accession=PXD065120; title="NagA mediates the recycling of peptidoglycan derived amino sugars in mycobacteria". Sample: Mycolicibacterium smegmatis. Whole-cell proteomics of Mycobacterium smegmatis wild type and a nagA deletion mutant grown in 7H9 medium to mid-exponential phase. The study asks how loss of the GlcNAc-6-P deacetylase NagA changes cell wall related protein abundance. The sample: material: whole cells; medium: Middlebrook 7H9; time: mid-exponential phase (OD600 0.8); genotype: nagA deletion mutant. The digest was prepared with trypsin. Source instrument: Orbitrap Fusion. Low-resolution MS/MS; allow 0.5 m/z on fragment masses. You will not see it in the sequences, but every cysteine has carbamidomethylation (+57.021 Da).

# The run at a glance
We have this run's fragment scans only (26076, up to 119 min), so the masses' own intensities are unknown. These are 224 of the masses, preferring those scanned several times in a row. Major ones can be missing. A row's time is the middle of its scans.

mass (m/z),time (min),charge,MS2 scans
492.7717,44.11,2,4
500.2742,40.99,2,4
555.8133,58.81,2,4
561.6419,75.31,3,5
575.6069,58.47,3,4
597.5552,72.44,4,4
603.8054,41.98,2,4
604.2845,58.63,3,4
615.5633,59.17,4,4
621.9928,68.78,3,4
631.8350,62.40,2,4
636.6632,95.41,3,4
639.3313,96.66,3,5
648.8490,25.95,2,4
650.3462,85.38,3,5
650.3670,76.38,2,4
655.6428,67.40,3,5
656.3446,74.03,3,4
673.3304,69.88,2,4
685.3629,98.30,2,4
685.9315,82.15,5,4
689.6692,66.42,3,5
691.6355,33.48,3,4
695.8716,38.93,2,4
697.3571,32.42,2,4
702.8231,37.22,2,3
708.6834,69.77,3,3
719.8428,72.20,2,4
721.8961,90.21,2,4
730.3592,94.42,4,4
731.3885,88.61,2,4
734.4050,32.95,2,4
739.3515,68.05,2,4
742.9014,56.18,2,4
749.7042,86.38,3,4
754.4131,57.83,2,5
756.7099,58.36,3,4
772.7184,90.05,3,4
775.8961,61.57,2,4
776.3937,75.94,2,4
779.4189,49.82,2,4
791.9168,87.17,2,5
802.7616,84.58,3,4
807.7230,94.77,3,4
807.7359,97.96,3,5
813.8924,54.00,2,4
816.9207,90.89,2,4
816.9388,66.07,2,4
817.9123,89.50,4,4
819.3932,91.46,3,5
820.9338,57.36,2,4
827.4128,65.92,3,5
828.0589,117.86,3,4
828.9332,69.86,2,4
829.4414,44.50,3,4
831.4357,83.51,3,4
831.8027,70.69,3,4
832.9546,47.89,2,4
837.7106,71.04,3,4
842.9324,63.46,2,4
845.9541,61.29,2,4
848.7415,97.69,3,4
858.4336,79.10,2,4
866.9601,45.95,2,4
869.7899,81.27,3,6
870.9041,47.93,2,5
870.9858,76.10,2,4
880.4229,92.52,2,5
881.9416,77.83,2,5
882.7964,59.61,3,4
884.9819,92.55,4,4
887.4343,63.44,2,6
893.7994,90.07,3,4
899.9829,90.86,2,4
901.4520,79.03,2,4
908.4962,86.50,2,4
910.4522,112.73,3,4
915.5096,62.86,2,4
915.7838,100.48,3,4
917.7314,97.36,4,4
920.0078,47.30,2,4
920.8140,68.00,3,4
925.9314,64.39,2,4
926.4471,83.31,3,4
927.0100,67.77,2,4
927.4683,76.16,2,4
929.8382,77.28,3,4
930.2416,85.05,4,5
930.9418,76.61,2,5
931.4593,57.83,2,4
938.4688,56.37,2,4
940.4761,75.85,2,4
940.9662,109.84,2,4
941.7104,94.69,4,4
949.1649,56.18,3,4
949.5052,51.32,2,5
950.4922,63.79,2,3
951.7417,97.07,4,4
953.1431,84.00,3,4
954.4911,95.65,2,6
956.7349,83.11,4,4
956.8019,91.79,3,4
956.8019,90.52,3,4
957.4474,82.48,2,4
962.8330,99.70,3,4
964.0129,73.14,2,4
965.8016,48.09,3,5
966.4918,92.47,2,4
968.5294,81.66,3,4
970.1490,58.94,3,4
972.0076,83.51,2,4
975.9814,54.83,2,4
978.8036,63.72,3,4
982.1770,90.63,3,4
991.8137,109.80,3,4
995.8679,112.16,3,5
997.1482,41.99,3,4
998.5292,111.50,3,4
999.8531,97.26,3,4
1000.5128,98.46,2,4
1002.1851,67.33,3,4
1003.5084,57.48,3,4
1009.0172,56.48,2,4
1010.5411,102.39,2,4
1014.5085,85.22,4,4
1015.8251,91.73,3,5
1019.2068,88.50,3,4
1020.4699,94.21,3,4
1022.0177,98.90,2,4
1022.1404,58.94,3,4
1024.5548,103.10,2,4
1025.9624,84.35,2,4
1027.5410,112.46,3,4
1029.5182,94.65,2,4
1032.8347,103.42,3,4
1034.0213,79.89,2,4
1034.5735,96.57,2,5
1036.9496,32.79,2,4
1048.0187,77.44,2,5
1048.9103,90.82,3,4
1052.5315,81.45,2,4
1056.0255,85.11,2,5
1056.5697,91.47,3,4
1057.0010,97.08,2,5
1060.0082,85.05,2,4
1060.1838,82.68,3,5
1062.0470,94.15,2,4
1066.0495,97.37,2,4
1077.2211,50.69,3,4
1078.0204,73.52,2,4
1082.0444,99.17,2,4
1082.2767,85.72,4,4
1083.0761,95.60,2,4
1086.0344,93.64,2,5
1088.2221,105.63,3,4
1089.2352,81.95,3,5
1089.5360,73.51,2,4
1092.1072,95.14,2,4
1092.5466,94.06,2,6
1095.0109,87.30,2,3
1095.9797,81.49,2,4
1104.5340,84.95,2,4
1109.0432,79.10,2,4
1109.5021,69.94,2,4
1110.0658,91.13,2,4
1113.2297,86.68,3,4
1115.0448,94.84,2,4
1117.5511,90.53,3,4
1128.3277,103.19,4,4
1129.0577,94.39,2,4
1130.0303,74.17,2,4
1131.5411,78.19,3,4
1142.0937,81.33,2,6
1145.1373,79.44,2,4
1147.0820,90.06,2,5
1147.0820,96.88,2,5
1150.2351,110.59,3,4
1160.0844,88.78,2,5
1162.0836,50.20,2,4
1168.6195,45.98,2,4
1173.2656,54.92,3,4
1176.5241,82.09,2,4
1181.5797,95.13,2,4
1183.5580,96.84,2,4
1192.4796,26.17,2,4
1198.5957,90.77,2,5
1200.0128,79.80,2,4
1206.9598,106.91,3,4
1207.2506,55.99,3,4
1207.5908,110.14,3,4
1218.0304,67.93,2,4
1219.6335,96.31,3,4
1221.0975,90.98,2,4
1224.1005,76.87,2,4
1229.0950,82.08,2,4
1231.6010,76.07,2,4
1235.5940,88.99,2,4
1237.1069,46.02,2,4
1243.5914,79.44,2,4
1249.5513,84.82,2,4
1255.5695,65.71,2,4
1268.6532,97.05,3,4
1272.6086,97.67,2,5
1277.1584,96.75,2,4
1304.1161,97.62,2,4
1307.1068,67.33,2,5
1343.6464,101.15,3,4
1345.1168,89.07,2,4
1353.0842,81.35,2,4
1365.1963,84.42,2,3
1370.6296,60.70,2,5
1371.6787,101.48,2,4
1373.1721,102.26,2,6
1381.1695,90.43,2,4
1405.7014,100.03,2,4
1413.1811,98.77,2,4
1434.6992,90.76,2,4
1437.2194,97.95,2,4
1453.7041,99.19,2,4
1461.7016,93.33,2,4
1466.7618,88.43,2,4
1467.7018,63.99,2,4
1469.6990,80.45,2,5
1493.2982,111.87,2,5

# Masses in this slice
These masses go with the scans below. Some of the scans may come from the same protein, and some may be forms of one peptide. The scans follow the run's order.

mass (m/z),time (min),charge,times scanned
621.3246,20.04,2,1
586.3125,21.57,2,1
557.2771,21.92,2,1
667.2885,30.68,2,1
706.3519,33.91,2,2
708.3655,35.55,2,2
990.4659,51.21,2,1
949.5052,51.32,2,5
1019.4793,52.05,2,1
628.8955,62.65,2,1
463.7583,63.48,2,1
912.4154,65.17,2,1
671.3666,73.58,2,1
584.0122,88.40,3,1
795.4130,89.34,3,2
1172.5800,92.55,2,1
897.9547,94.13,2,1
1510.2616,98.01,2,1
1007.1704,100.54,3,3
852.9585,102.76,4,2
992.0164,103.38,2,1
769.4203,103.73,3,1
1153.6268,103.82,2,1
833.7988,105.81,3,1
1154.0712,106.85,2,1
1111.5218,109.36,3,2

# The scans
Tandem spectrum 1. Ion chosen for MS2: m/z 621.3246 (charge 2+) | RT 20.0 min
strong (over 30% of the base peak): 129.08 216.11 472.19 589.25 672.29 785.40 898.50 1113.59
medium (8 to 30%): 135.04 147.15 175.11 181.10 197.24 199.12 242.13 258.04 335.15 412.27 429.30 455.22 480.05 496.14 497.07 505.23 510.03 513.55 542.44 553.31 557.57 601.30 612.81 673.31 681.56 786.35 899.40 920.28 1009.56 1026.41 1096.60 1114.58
Likeliest peptide: KSQILAEHCR
Match confidence: high, 99%
Source protein: Luciferase-like protein (MSMEI_5564, I7GFN4)
Fragment ions:
175.11 y1
335.15 y2
472.19 y3
601.30 y4
672.29 y5
785.40 y6
898.50 y7
1026.41 y8
1113.59 y9
557.57 y9^2
216.11 b2
455.22 y3-NH3
1009.56 y8-NH3
1096.60 y9-NH3
199.12 b2-NH3
553.31 b5-NH3
429.30 a4
673.31 y5 iso1
786.35 y6 iso1
899.40 y7 iso1
1114.58 y9 iso1

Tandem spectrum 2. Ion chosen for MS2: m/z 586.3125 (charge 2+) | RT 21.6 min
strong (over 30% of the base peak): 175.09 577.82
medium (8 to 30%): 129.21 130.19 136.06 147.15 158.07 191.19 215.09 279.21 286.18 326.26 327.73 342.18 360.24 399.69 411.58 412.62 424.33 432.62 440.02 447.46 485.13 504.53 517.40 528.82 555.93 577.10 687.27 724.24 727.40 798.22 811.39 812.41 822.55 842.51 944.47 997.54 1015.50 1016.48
Likeliest peptide: RAQELEAAAGR
Match confidence: high, 99%
Source protein: 2-amino-4-hydroxy-6-hydroxymethyldihydropteridine diphosphokinase (folK, I7FM76)
Fragment ions:
175.09 y1
687.27 y7
944.47 y9
1015.50 y10
485.13 b4
727.40 b6
997.54 b10
158.07 y1-NH3
215.09 y2-NH3
286.18 y3-NH3
129.21 a1
399.69 b7^2 or y8-H2O^2
1016.48 y10 iso1

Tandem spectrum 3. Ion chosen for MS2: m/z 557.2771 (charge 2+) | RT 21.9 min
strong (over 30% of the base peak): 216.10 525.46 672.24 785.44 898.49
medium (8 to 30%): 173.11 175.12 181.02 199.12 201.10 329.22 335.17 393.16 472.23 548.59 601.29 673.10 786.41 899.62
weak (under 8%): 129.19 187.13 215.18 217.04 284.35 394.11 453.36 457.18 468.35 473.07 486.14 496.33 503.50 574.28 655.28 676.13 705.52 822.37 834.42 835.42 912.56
Compared with scan 1, this peptide measures about 128.10 Da lighter. Shared peaks include that scan's y1, y2, y3, y4, y5, y6 and y7.
Likeliest peptide: SQILAEHCR
Match confidence: high, 99%
Source protein: Luciferase-like protein (MSMEI_5564, I7GFN4)
Fragment ions:
175.12 y1
335.17 y2
472.23 y3
601.29 y4
672.24 y5
785.44 y6
393.16 y6^2
898.49 y7
216.10 b2
329.22 b3
655.28 y5-NH3
199.12 b2-NH3
496.33 b5-NH3
548.59 parent-H2O^2
473.07 y3 iso1
673.10 y5 iso1
786.41 y6 iso1
899.62 y7 iso1

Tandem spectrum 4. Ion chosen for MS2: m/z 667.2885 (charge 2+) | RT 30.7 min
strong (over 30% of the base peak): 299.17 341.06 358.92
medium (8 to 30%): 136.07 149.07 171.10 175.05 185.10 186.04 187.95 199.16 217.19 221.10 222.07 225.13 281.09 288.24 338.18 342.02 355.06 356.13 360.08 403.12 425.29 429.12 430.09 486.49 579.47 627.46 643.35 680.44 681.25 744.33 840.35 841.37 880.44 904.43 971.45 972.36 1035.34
Likeliest peptide: LGQMCTAM[+15.9949]SYR
Match confidence: high, 99%
Source protein: Luciferase-like protein (MSMEI_5564, I7GFN4)
Fragment ions:
175.05 y1
338.18 y2
425.29 y3
643.35 y5
904.43 y7
1035.34 y8
171.10 b2
299.17 b3
430.09 b4
281.09 b3-H2O
744.33 y6 or b7-H2O
136.07 Imm-Y

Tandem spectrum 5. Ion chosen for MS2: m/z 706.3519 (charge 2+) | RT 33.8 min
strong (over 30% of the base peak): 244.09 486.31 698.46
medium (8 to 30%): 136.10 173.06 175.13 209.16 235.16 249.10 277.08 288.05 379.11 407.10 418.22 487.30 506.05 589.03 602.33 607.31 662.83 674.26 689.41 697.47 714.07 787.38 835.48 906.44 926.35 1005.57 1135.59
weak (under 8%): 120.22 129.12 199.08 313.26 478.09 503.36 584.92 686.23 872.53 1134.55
Likeliest peptide: DGAYVAHPDPTLR
Match confidence: high, 99%
Source protein: Alpha-maltose-1-phosphate synthase (glgM, A0R2E2)
Fragment ions:
175.13 y1
486.31 y4
698.46 y6
835.48 y7
418.22 y7^2
906.44 y8
1005.57 y9
584.92 y10^2
173.06 b2
244.09 b3
407.10 b4
926.35 b9
379.11 a4
478.09 a5
686.23 a7
697.47 parent-H2O^2
136.10 Imm-Y
487.30 y4 iso1

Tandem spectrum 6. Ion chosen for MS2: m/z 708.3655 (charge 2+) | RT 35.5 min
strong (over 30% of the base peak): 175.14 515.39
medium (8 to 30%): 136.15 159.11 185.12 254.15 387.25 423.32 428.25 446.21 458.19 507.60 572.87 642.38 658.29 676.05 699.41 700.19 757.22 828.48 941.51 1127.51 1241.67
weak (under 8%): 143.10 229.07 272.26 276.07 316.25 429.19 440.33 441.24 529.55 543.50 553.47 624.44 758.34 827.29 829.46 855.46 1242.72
Likeliest peptide: ASLDALAVNDRDR
Match confidence: high, 99%
Source protein: Pyruvate dehydrogenase [ubiquinone] (poxB, A0QUP4)
Fragment ions:
175.14 y1
446.21 y3
423.32 y7^2
515.39 y9^2
572.87 y10^2
159.11 b2
387.25 b4
458.19 b5
642.38 b7
855.46 b9
1241.67 b12
428.25 y3-H2O
658.29 y5-NH3
828.48 y7-NH3
941.51 y8-NH3
1127.51 y10-NH3
254.15 b3-H2O
440.33 b5-H2O
441.24 b5-NH3
553.47 b6-H2O
624.44 b7-H2O
699.41 parent-H2O^2
829.46 y7-NH3 iso1
1242.72 b12 iso1

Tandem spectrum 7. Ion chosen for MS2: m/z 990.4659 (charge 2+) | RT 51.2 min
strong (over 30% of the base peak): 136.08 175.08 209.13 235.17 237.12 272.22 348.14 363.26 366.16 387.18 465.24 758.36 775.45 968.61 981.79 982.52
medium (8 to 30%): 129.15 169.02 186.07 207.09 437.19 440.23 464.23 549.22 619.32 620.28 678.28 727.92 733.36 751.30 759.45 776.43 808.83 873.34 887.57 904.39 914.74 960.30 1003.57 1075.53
Likeliest peptide: YAQYTNFTSEPEAFRR
Match confidence: high, 99%
Source protein: Luciferase-like protein (MSMEI_5564, I7GFN4)
Fragment ions:
175.08 y1
549.22 y4
678.28 y5
775.45 y6
904.39 y7
620.28 y10^2
727.92 y12^2
873.34 y14^2
235.17 b2
363.26 b3
1075.53 y9-NH3
207.09 a2
981.79 parent-H2O^2
776.43 y6 iso1

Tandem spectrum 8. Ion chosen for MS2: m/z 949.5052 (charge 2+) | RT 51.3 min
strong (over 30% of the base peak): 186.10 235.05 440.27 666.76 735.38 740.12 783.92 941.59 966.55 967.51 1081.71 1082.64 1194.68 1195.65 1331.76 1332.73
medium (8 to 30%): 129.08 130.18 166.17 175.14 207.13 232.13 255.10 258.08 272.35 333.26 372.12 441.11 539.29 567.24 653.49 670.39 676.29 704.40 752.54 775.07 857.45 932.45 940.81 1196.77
Likeliest peptide: GQFPHHLDTLVNVPAPR
Match confidence: high, 99%
Source protein: Short chain dehydrogenase (MSMEG_3619, A0QYD4)
Fragment ions:
175.14 y1
272.35 y2
440.27 y4
653.49 y6
752.54 y7
966.55 y9
1081.71 y10
1194.68 y11
1331.76 y12
666.76 y12^2
783.92 y14^2
857.45 y15^2
186.10 b2
333.26 b3
567.24 b5
704.40 b6
932.45 b8
255.10 y2-NH3
676.29 a6
539.29 y5 or a5
940.81 parent-H2O^2
441.11 y4 iso1
1332.73 y12 iso1

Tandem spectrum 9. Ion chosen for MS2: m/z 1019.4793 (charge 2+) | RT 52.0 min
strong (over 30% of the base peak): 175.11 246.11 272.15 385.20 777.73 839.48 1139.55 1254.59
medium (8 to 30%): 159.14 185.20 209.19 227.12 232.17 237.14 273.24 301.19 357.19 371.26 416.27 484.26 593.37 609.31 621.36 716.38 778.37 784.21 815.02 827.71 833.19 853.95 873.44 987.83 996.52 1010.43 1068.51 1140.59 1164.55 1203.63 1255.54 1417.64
Likeliest peptide: TGLLVHYDANDTEAYEAR
Match confidence: high, 99%
Source protein: Alpha-maltose-1-phosphate synthase (glgM, A0R2E2)
Fragment ions:
175.11 y1
246.11 y2
609.31 y5
839.48 y7
1068.51 y9
1139.55 y10
1254.59 y11
1417.64 y12
777.73 y13^2
159.14 b2
272.15 b3
385.20 b4
484.26 b5
621.36 b6
593.37 a6
357.19 a4 or y3-H2O
1010.43 parent-H2O^2
1140.59 y10 iso1
1255.54 y11 iso1

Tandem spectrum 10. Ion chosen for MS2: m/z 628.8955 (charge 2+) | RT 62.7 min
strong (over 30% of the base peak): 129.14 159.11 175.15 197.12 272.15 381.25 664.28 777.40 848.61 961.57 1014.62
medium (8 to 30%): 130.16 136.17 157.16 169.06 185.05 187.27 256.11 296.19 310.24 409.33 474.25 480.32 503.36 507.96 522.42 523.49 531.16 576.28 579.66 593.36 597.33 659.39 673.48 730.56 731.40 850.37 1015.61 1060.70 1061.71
Likeliest peptide: VPVLAIAAHIPR
Match confidence: high, 99%
Source protein: Pyruvate dehydrogenase [ubiquinone] (poxB, A0QUP4)
Fragment ions:
175.15 y1
272.15 y2
522.42 y4
664.28 y6
777.40 y7
848.61 y8
961.57 y9
1060.70 y10
531.16 y10^2
579.66 y11^2
197.12 b2
296.19 b3
409.33 b4
480.32 b5
157.16 y1-H2O
576.28 y5-NH3
169.06 a2
381.25 a4
593.36 y5 or b6

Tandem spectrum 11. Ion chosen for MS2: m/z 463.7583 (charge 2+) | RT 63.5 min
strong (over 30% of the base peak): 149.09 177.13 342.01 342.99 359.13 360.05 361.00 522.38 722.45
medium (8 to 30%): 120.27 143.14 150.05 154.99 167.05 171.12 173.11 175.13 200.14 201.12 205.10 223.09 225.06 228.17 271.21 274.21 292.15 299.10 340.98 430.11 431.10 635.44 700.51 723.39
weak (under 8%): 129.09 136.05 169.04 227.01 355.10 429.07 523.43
Likeliest peptide: GFSLYAIR
Match confidence: high, 99%
Source protein: Pyruvate dehydrogenase [ubiquinone] (poxB, A0QUP4)
Fragment ions:
175.13 y1
359.13 y3
522.38 y4
635.44 y5
722.45 y6
205.10 b2
292.15 b3
271.21 y2-NH3
274.21 b3-H2O
177.13 a2
136.05 Imm-Y
523.43 y4 iso1
723.39 y6 iso1

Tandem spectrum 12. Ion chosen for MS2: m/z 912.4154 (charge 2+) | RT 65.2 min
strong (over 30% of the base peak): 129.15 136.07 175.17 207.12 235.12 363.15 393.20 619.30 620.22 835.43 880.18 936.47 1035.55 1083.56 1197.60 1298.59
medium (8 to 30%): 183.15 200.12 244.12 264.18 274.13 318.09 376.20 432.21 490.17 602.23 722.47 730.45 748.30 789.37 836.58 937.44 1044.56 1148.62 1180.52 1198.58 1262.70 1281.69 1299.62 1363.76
Against scan 7, the neutral mass is about 156.10 Da lighter. Recurring here: scan 7's b2, b3 and y1. Moved by the same mass: scan 7's y4 to 393.20 (y3 here), y6 to 619.30 (y5 here), y7 to 748.30 (y6 here).
Likeliest peptide: YAQYTNFTSEPEAFR
Match confidence: high, 99%
Source protein: Luciferase-like protein (MSMEI_5564, I7GFN4)
Fragment ions:
175.17 y1
393.20 y3
619.30 y5
748.30 y6
835.43 y7
936.47 y8
1083.56 y9
1197.60 y10
1298.59 y11
235.12 b2
363.15 b3
376.20 y3-NH3
602.23 y5-NH3
730.45 y6-H2O
1180.52 y10-NH3
722.47 y12-H2O^2
207.12 a2
620.22 y5 iso1
836.58 y7 iso1
937.44 y8 iso1
1198.58 y10 iso1
1299.62 y11 iso1

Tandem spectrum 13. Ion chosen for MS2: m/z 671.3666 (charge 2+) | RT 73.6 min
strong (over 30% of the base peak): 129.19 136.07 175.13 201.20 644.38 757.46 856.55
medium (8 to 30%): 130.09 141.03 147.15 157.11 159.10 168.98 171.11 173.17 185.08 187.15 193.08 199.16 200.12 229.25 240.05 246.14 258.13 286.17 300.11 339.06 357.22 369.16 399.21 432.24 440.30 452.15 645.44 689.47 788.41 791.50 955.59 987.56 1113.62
Likeliest peptide: DIGTVVLPDADVK
Match confidence: high, 99%
Source protein: Cytidylate kinase (cmk, A0QYQ0)
Fragment ions:
147.15 y1
246.14 y2
432.24 y4
644.38 y6
757.46 y7
856.55 y8
955.59 y9
1113.62 y11
229.25 b2
286.17 b3
129.19 y1-H2O
369.16 b4-H2O
201.20 a2
258.13 a3
645.44 y6 iso1

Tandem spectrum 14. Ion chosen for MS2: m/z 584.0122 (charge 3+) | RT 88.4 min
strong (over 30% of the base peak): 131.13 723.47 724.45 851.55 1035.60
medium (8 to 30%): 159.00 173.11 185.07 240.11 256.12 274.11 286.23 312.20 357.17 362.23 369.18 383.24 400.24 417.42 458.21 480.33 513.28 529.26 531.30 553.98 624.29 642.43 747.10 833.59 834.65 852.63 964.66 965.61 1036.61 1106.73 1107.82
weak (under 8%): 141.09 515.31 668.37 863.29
Likeliest peptide: GTVGDTLAALQPLLRPK
Match confidence: high, 99%
Source protein: Pyruvate dehydrogenase [ubiquinone] (poxB, A0QUP4)
Fragment ions:
400.24 y3
513.28 y4
723.47 y6
362.23 y6^2
851.55 y7
964.66 y8
1035.60 y9
1106.73 y10
747.10 y14^2
159.00 b2
531.30 b6
383.24 y3-NH3
833.59 y7-H2O
141.09 b2-H2O
240.11 b3-H2O
131.13 a2
553.98 y10^2 or b12-H2O^2
724.45 y6 iso1
852.63 y7 iso1
965.61 y8 iso1
1036.61 y9 iso1
1107.82 y10 iso1

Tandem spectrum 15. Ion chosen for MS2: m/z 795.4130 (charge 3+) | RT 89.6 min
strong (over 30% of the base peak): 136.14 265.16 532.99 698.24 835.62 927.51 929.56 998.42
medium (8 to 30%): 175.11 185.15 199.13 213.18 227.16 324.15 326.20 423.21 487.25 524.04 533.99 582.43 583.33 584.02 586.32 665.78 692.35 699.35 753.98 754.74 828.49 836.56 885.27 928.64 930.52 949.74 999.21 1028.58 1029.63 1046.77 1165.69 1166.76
Likeliest peptide: EYPPEVYGGAGVHVTELVAQLR
Match confidence: high, 99%
Source protein: Alpha-maltose-1-phosphate synthase (glgM, A0R2E2)
Fragment ions:
175.11 y1
586.32 y5
828.49 y7
929.56 y8
1028.58 y9
1165.69 y10
583.33 y10^2
753.98 y15^2
835.62 y16^2
885.27 y17^2
998.42 y19^2
665.78 y19^3
1046.77 y20^2
698.24 y20^3
265.16 a2
487.25 y4 or b4
949.74 y18^2 or b18^2
136.14 Imm-Y
930.52 y8 iso1
1029.63 y9 iso1
1166.76 y10 iso1

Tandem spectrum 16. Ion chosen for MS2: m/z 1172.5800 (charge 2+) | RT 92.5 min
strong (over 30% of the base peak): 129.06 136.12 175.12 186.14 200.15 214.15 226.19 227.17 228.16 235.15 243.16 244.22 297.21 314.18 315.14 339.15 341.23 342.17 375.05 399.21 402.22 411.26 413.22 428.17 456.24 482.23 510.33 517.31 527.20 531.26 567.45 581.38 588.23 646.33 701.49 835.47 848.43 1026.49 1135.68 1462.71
Likeliest peptide: NAQNVANGLPDDYATVLADVQR
Match confidence: high, 99%
Source protein: Cytidylate kinase (cmk, A0QYQ0)
Fragment ions:
175.12 y1
402.22 y3
517.31 y4
588.23 y5
701.49 y6
1135.68 y10
1462.71 y13
186.14 b2
314.18 b3
428.17 b4
527.20 b5
136.12 Imm-Y

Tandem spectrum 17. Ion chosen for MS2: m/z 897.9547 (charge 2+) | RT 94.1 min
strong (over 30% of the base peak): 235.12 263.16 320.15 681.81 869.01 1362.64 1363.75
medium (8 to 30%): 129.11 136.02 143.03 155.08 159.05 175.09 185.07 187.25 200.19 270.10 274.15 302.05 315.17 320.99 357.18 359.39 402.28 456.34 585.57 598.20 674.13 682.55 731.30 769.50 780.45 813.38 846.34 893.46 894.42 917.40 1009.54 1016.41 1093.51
Likeliest peptide: VYGLPGDSLNGFTDAIR
Match confidence: high, 99%
Source protein: Pyruvate dehydrogenase [ubiquinone] (poxB, A0QUP4)
Fragment ions:
175.09 y1
359.39 y3
893.46 y8
1093.51 y10
1362.64 y13
681.81 y13^2
263.16 b2
320.15 b3
1016.41 b10
270.10 y2-H2O
302.05 b3-H2O
235.12 a2
136.02 Imm-Y

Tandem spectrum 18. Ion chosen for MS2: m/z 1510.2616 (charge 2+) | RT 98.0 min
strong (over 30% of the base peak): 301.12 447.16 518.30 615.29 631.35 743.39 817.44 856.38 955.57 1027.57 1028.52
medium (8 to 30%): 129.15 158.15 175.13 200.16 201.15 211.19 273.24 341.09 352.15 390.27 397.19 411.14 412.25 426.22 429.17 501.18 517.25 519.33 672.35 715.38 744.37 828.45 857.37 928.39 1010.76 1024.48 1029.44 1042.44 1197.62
Likeliest peptide: HYQADGAIVSPTPLQEDGIPLWIAGGGEK
Match confidence: high, 99%
Source protein: Luciferase-like protein (MSMEI_5564, I7GFN4)
Fragment ions:
390.27 y4
447.16 y5
518.30 y6
631.35 y7
817.44 y8
1027.57 y10
1197.62 y12
301.12 b2
429.17 b3
615.29 b5
672.35 b6
743.39 b7
856.38 b8
955.57 b9
1042.44 b10
129.15 y1-H2O
501.18 y6-NH3
411.14 b3-H2O
1024.48 b10-H2O
273.24 a2
715.38 a7
828.45 a8
519.33 y6 iso1
744.37 b7 iso1
857.37 b8 iso1
1028.52 y10 iso1

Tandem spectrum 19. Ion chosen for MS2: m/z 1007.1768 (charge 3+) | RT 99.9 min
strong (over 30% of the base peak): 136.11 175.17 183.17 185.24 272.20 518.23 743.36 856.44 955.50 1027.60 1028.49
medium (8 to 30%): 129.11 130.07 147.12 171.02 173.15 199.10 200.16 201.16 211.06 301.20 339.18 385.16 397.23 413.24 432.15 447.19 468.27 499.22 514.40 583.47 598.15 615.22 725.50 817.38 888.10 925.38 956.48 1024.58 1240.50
The same neutral mass as scan 18, at another charge, but 2 min later. Recurring here: scan 18's b5, b7, b8, b9, y5, y6, y8 and y10.
Likeliest peptide: HYQADGAIVSPTPLQEDGIPLWIAGGGEK
Match confidence: fairly high, 90%
Source protein: Luciferase-like protein (MSMEI_5564, I7GFN4)
Fragment ions:
147.12 y1
447.19 y5
518.23 y6
817.38 y8
1027.60 y10
514.40 y10^2
301.20 b2
615.22 b5
743.36 b7
856.44 b8
955.50 b9
1240.50 b12
129.11 y1-H2O
136.11 Imm-Y
1028.49 y10 iso1

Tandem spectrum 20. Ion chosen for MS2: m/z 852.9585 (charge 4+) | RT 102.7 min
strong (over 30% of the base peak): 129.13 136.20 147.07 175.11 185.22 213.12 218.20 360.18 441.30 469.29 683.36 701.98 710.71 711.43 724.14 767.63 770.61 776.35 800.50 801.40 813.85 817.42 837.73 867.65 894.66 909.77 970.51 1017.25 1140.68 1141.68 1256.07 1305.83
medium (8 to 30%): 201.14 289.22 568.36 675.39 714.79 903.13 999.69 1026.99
Likeliest peptide: TTEHVDARPALASALVTAIDHVGIAVPDLDAAAK
Match confidence: high, 99%
Source protein: Methylmalonyl CoA epimerase (MSMEI_4794, I7G6C1)
Fragment ions:
147.07 y1
218.20 y2
289.22 y3
360.18 y4
800.50 y8
970.51 y10
1140.68 y12
909.77 y28^3
1026.99 y31^3
469.29 b4
568.36 b5
683.36 b6
675.39 b13^2
767.63 b15^2
867.65 b17^2
1017.25 b20^2
724.14 b21^3
776.35 b23^3
813.85 b24^3
1256.07 b25^2
837.73 b25^3
129.13 y1-H2O
201.14 y2-NH3
175.11 a2
903.13 b18^2 or b27^3
801.40 y8 iso1
1141.68 y12 iso1

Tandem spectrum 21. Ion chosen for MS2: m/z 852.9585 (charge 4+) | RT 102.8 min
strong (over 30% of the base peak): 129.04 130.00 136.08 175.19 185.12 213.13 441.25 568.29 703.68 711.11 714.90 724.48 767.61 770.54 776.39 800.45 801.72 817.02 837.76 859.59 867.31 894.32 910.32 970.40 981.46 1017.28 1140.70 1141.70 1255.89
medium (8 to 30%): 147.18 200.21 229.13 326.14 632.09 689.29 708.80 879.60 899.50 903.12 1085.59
The same precursor as scan 20 and at about the same time. Recurring here: that scan's b20^2, b23^3, b25^2, b25^3, y1, y8, y10 and y12.
Likeliest peptide: TTEHVDARPALASALVTAIDHVGIAVPDLDAAAK
Match confidence: high, 99%
Source protein: Methylmalonyl CoA epimerase (MSMEI_4794, I7G6C1)
Fragment ions:
147.18 y1
800.45 y8
899.50 y9
970.40 y10
1140.70 y12
689.29 y14^2
801.72 y25^3
568.29 b5
910.32 b8
632.09 b12^2
711.11 b14^2
767.61 b15^2
817.02 b16^2
867.31 b17^2
1017.28 b20^2
1085.59 b21^2
776.39 b23^3
1255.89 b25^2
837.76 b25^3
129.04 y1-H2O
200.21 y2-H2O
185.12 b2-H2O
175.19 a2
903.12 b18^2 or b27^3
1141.70 y12 iso1

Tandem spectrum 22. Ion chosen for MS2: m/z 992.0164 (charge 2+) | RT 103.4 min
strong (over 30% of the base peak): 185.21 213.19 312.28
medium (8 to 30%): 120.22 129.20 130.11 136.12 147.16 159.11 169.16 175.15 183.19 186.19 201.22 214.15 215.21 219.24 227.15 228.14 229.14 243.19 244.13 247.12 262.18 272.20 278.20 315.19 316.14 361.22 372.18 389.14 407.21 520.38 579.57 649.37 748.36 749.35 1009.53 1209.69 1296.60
Likeliest peptide: VIVFNNSSLNFVELEMK
Match confidence: high, 99%
Source protein: Pyruvate dehydrogenase [ubiquinone] (poxB, A0QUP4)
Fragment ions:
147.16 y1
278.20 y2
407.21 y3
520.38 y4
649.37 y5
748.36 y6
1009.53 y8
1209.69 y10
1296.60 y11
213.19 b2
312.28 b3
129.20 y1-H2O
389.14 y3-H2O
185.21 a2
120.22 Imm-F

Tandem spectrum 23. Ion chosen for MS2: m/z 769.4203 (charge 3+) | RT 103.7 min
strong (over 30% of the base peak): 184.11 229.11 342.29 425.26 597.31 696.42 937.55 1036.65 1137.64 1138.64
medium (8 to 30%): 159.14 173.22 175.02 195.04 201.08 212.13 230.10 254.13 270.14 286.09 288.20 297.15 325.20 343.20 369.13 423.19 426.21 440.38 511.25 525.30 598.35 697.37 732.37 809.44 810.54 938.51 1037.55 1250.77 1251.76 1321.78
Likeliest peptide: NNLDATVVSAALTVQIVGDHLR
Match confidence: high, 99%
Source protein: Short chain dehydrogenase (MSMEG_3619, A0QYD4)
Fragment ions:
175.02 y1
288.20 y2
425.26 y3
597.31 y5
696.42 y6
809.44 y7
937.55 y8
1036.65 y9
1137.64 y10
1250.77 y11
1321.78 y12
229.11 b2
342.29 b3
270.14 y2-H2O
212.13 b2-NH3
325.20 b3-NH3
511.25 b5-NH3
201.08 a2
697.37 y6 iso1
938.51 y8 iso1
1037.55 y9 iso1
1138.64 y10 iso1
1251.76 y11 iso1

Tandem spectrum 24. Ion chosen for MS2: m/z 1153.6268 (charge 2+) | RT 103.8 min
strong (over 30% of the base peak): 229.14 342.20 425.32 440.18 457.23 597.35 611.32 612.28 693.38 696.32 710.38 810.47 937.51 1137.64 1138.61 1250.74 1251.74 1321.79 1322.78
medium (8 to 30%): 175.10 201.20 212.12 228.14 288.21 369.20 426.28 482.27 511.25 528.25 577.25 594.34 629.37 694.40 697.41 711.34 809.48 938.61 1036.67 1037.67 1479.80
The same neutral mass as scan 23, at another charge and at about the same time. Recurring here: that scan's y3, y5, y6, y8, y9, y10, y11 and y12.
Likeliest peptide: NNLDATVVSAALTVQIVGDHLR
Match confidence: high, 99%
Source protein: Short chain dehydrogenase (MSMEG_3619, A0QYD4)
Fragment ions:
175.10 y1
288.21 y2
425.32 y3
597.35 y5
696.32 y6
937.51 y8
1036.67 y9
1137.64 y10
1250.74 y11
1321.79 y12
1479.80 y14
229.14 b2
342.20 b3
457.23 b4
528.25 b5
629.37 b6
212.12 b2-NH3
440.18 b4-NH3
511.25 b5-NH3
611.32 b6-H2O
710.38 b7-H2O
810.47 b8-NH3
201.20 a2
809.48 y7 or b8-H2O
426.28 y3 iso1
697.41 y6 iso1
938.61 y8 iso1
1037.67 y9 iso1
1138.61 y10 iso1
1251.74 y11 iso1
1322.78 y12 iso1

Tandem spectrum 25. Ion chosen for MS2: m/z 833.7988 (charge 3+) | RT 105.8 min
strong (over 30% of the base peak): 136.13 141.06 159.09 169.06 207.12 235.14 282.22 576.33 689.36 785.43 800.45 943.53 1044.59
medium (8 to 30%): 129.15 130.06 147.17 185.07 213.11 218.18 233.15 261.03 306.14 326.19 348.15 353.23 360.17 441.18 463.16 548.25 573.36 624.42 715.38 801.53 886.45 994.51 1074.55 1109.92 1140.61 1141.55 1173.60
Against scan 20, this peptide measures about 909.43 Da lighter. Recurring here: that scan's y1, y2, y4, y8 and y12.
Likeliest peptide: PALASALVTAIDHVGIAVPDLDAAAK
Match confidence: fairly high, 90%
Source protein: Methylmalonyl CoA epimerase (MSMEI_4794, I7G6C1)
Fragment ions:
147.17 y1
218.18 y2
360.17 y4
800.45 y8
1140.61 y12
689.36 y14^2
1074.55 y22^2
1109.92 y23^2
169.06 b2
282.22 b3
353.23 b4
624.42 b7
129.15 y1-H2O
130.06 y1-NH3
141.06 a2
801.53 y8 iso1

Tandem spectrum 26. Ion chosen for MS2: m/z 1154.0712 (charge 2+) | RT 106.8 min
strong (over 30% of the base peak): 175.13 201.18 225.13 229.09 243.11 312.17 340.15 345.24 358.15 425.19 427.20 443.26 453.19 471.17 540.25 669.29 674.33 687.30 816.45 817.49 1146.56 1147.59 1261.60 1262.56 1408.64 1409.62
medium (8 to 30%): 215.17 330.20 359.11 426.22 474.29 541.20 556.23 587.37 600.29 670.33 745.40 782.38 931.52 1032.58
Likeliest peptide: ELDIESIVFDNTDAASLEAVR
Match confidence: high, 99%
Source protein: Short chain dehydrogenase (MSMEG_3619, A0QYD4)
Fragment ions:
175.13 y1
345.24 y3
474.29 y4
587.37 y5
674.33 y6
745.40 y7
816.45 y8
931.52 y9
1032.58 y10
1146.56 y11
1261.60 y12
1408.64 y13
243.11 b2
358.15 b3
471.17 b4
600.29 b5
687.30 b6
225.13 b2-H2O
340.15 b3-H2O
453.19 b4-H2O
669.29 b6-H2O
782.38 b7-H2O
215.17 a2
330.20 a3
443.26 a4
359.11 b3 iso1
670.33 b6-H2O iso1
817.49 y8 iso1
1147.59 y11 iso1
1262.56 y12 iso1
1409.62 y13 iso1

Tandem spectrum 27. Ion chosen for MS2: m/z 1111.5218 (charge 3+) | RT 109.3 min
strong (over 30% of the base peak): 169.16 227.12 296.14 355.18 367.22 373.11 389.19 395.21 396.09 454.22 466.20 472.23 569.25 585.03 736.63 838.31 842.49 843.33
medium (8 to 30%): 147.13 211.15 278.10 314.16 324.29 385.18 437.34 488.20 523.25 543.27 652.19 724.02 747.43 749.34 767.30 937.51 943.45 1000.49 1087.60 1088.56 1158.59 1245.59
Likeliest peptide: QSPVAGEDAVDAMLSTMSAPESASGTPEQVIEK
Match confidence: fairly high, 90%
Source protein: Luciferase-like protein (MSMEI_5564, I7GFN4)
Fragment ions:
147.13 y1
389.19 y3
488.20 y4
842.49 y7
943.45 y8
472.23 y8^2
1000.49 y9
1087.60 y10
1158.59 y11
1245.59 y12
296.14 b3-NH3
395.21 b4-NH3
523.25 b6-NH3
652.19 b7-NH3
767.30 b8-NH3
937.51 b10-NH3
736.63 y14^2 or b15^2
396.09 b4-NH3 iso1
843.33 y7 iso1

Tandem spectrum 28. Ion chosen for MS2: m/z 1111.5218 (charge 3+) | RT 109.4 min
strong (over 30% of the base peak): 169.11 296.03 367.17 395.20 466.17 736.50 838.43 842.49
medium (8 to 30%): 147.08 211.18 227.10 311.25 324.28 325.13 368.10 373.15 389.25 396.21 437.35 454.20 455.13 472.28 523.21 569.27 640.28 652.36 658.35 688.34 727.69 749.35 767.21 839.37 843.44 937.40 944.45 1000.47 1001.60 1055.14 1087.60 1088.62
The same precursor as scan 27 and at about the same time. The peaks in common include that scan's y1, y3, y7, y8^2, y9 and y10.
Likeliest peptide: QSPVAGEDAVDAMLSTMSAPESASGTPEQVIEK
Match confidence: fairly high, 90%
Source protein: Luciferase-like protein (MSMEI_5564, I7GFN4)
Fragment ions:
147.08 y1
389.25 y3
373.15 y6^2
842.49 y7
472.28 y8^2
1000.47 y9
1087.60 y10
395.20 b4-NH3
466.17 b5-NH3
523.21 b6-NH3
652.36 b7-NH3
838.43 b9-NH3
937.40 b10-NH3
736.50 y14^2 or b15^2
396.21 b4-NH3 iso1
839.37 b9-NH3 iso1
843.44 y7 iso1
1001.60 y9 iso1

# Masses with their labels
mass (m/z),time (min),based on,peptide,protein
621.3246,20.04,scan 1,KSQILAEHCR,Luciferase-like protein (I7GFN4)
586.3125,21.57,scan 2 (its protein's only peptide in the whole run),RAQELEAAAGR,folK (rests on one peptide)
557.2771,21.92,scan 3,SQILAEHCR,Luciferase-like protein (I7GFN4)
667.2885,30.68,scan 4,LGQMCTAM[+15.9949]SYR,Luciferase-like protein (I7GFN4)
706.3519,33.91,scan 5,DGAYVAHPDPTLR,glgM
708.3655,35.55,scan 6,ASLDALAVNDRDR,poxB
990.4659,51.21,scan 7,YAQYTNFTSEPEAFRR,Luciferase-like protein (I7GFN4)
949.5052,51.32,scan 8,GQFPHHLDTLVNVPAPR,Short chain dehydrogenase (A0QYD4)
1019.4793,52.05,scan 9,TGLLVHYDANDTEAYEAR,glgM
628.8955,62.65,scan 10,VPVLAIAAHIPR,poxB
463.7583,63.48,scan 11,GFSLYAIR,poxB
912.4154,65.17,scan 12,YAQYTNFTSEPEAFR,Luciferase-like protein (I7GFN4)
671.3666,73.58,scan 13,DIGTVVLPDADVK,cmk
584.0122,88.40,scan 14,GTVGDTLAALQPLLRPK,poxB
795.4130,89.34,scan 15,EYPPEVYGGAGVHVTELVAQLR,glgM
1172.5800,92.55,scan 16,NAQNVANGLPDDYATVLADVQR,cmk
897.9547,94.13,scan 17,VYGLPGDSLNGFTDAIR,poxB
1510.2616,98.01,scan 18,HYQADGAIVSPTPLQEDGIPLWIAGGGEK,Luciferase-like protein (I7GFN4)
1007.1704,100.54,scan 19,HYQADGAIVSPTPLQEDGIPLWIAGGGEK,Luciferase-like protein (I7GFN4)
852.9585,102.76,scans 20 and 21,TTEHVDARPALASALVTAIDHVGIAVPDLDAAAK,Methylmalonyl CoA epimerase (I7G6C1)
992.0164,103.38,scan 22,VIVFNNSSLNFVELEMK,poxB
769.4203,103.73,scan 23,NNLDATVVSAALTVQIVGDHLR,Short chain dehydrogenase (A0QYD4)
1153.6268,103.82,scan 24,NNLDATVVSAALTVQIVGDHLR,Short chain dehydrogenase (A0QYD4)
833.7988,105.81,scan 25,PALASALVTAIDHVGIAVPDLDAAAK,Methylmalonyl CoA epimerase (I7G6C1)
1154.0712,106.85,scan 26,ELDIESIVFDNTDAASLEAVR,Short chain dehydrogenase (A0QYD4)
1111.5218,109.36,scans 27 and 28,QSPVAGEDAVDAMLSTMSAPESASGTPEQVIEK,Luciferase-like protein (I7GFN4)

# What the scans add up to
- Scans 1, 3, 4, 7, 12, 18, 19, 27 and 28: 7 peptides of Luciferase-like protein (MSMEI_5564, I7GFN4). These scans cover residues 79-89, 161-189, 198-223 and 260-292 of its 330 residues.
- Scans 5, 9 and 15: 3 peptides of Alpha-maltose-1-phosphate synthase (glgM, A0R2E2). These scans cover residues 9-30, 45-57 and 322-339 of its 387 residues.
- Scans 6, 10, 11, 14, 17 and 22: 6 peptides of Pyruvate dehydrogenase [ubiquinone] (poxB, A0QUP4). These scans cover residues 20-36, 92-103, 308-324, 342-354, 455-471 and 545-552 of its 576 residues.
- Scans 8, 23, 24 and 26: 3 peptides of Short chain dehydrogenase (MSMEG_3619, A0QYD4). These scans cover residues 44-81 and 101-122 of its 223 residues.
- Scans 13 and 16: 2 peptides of Cytidylate kinase (cmk, A0QYQ0). These scans cover residues 132-144 and 159-180 of its 228 residues.
- Scans 20, 21 and 25: 2 peptides of Methylmalonyl CoA epimerase (MSMEI_4794, I7G6C1). These scans cover residues 2-35 of its 157 residues.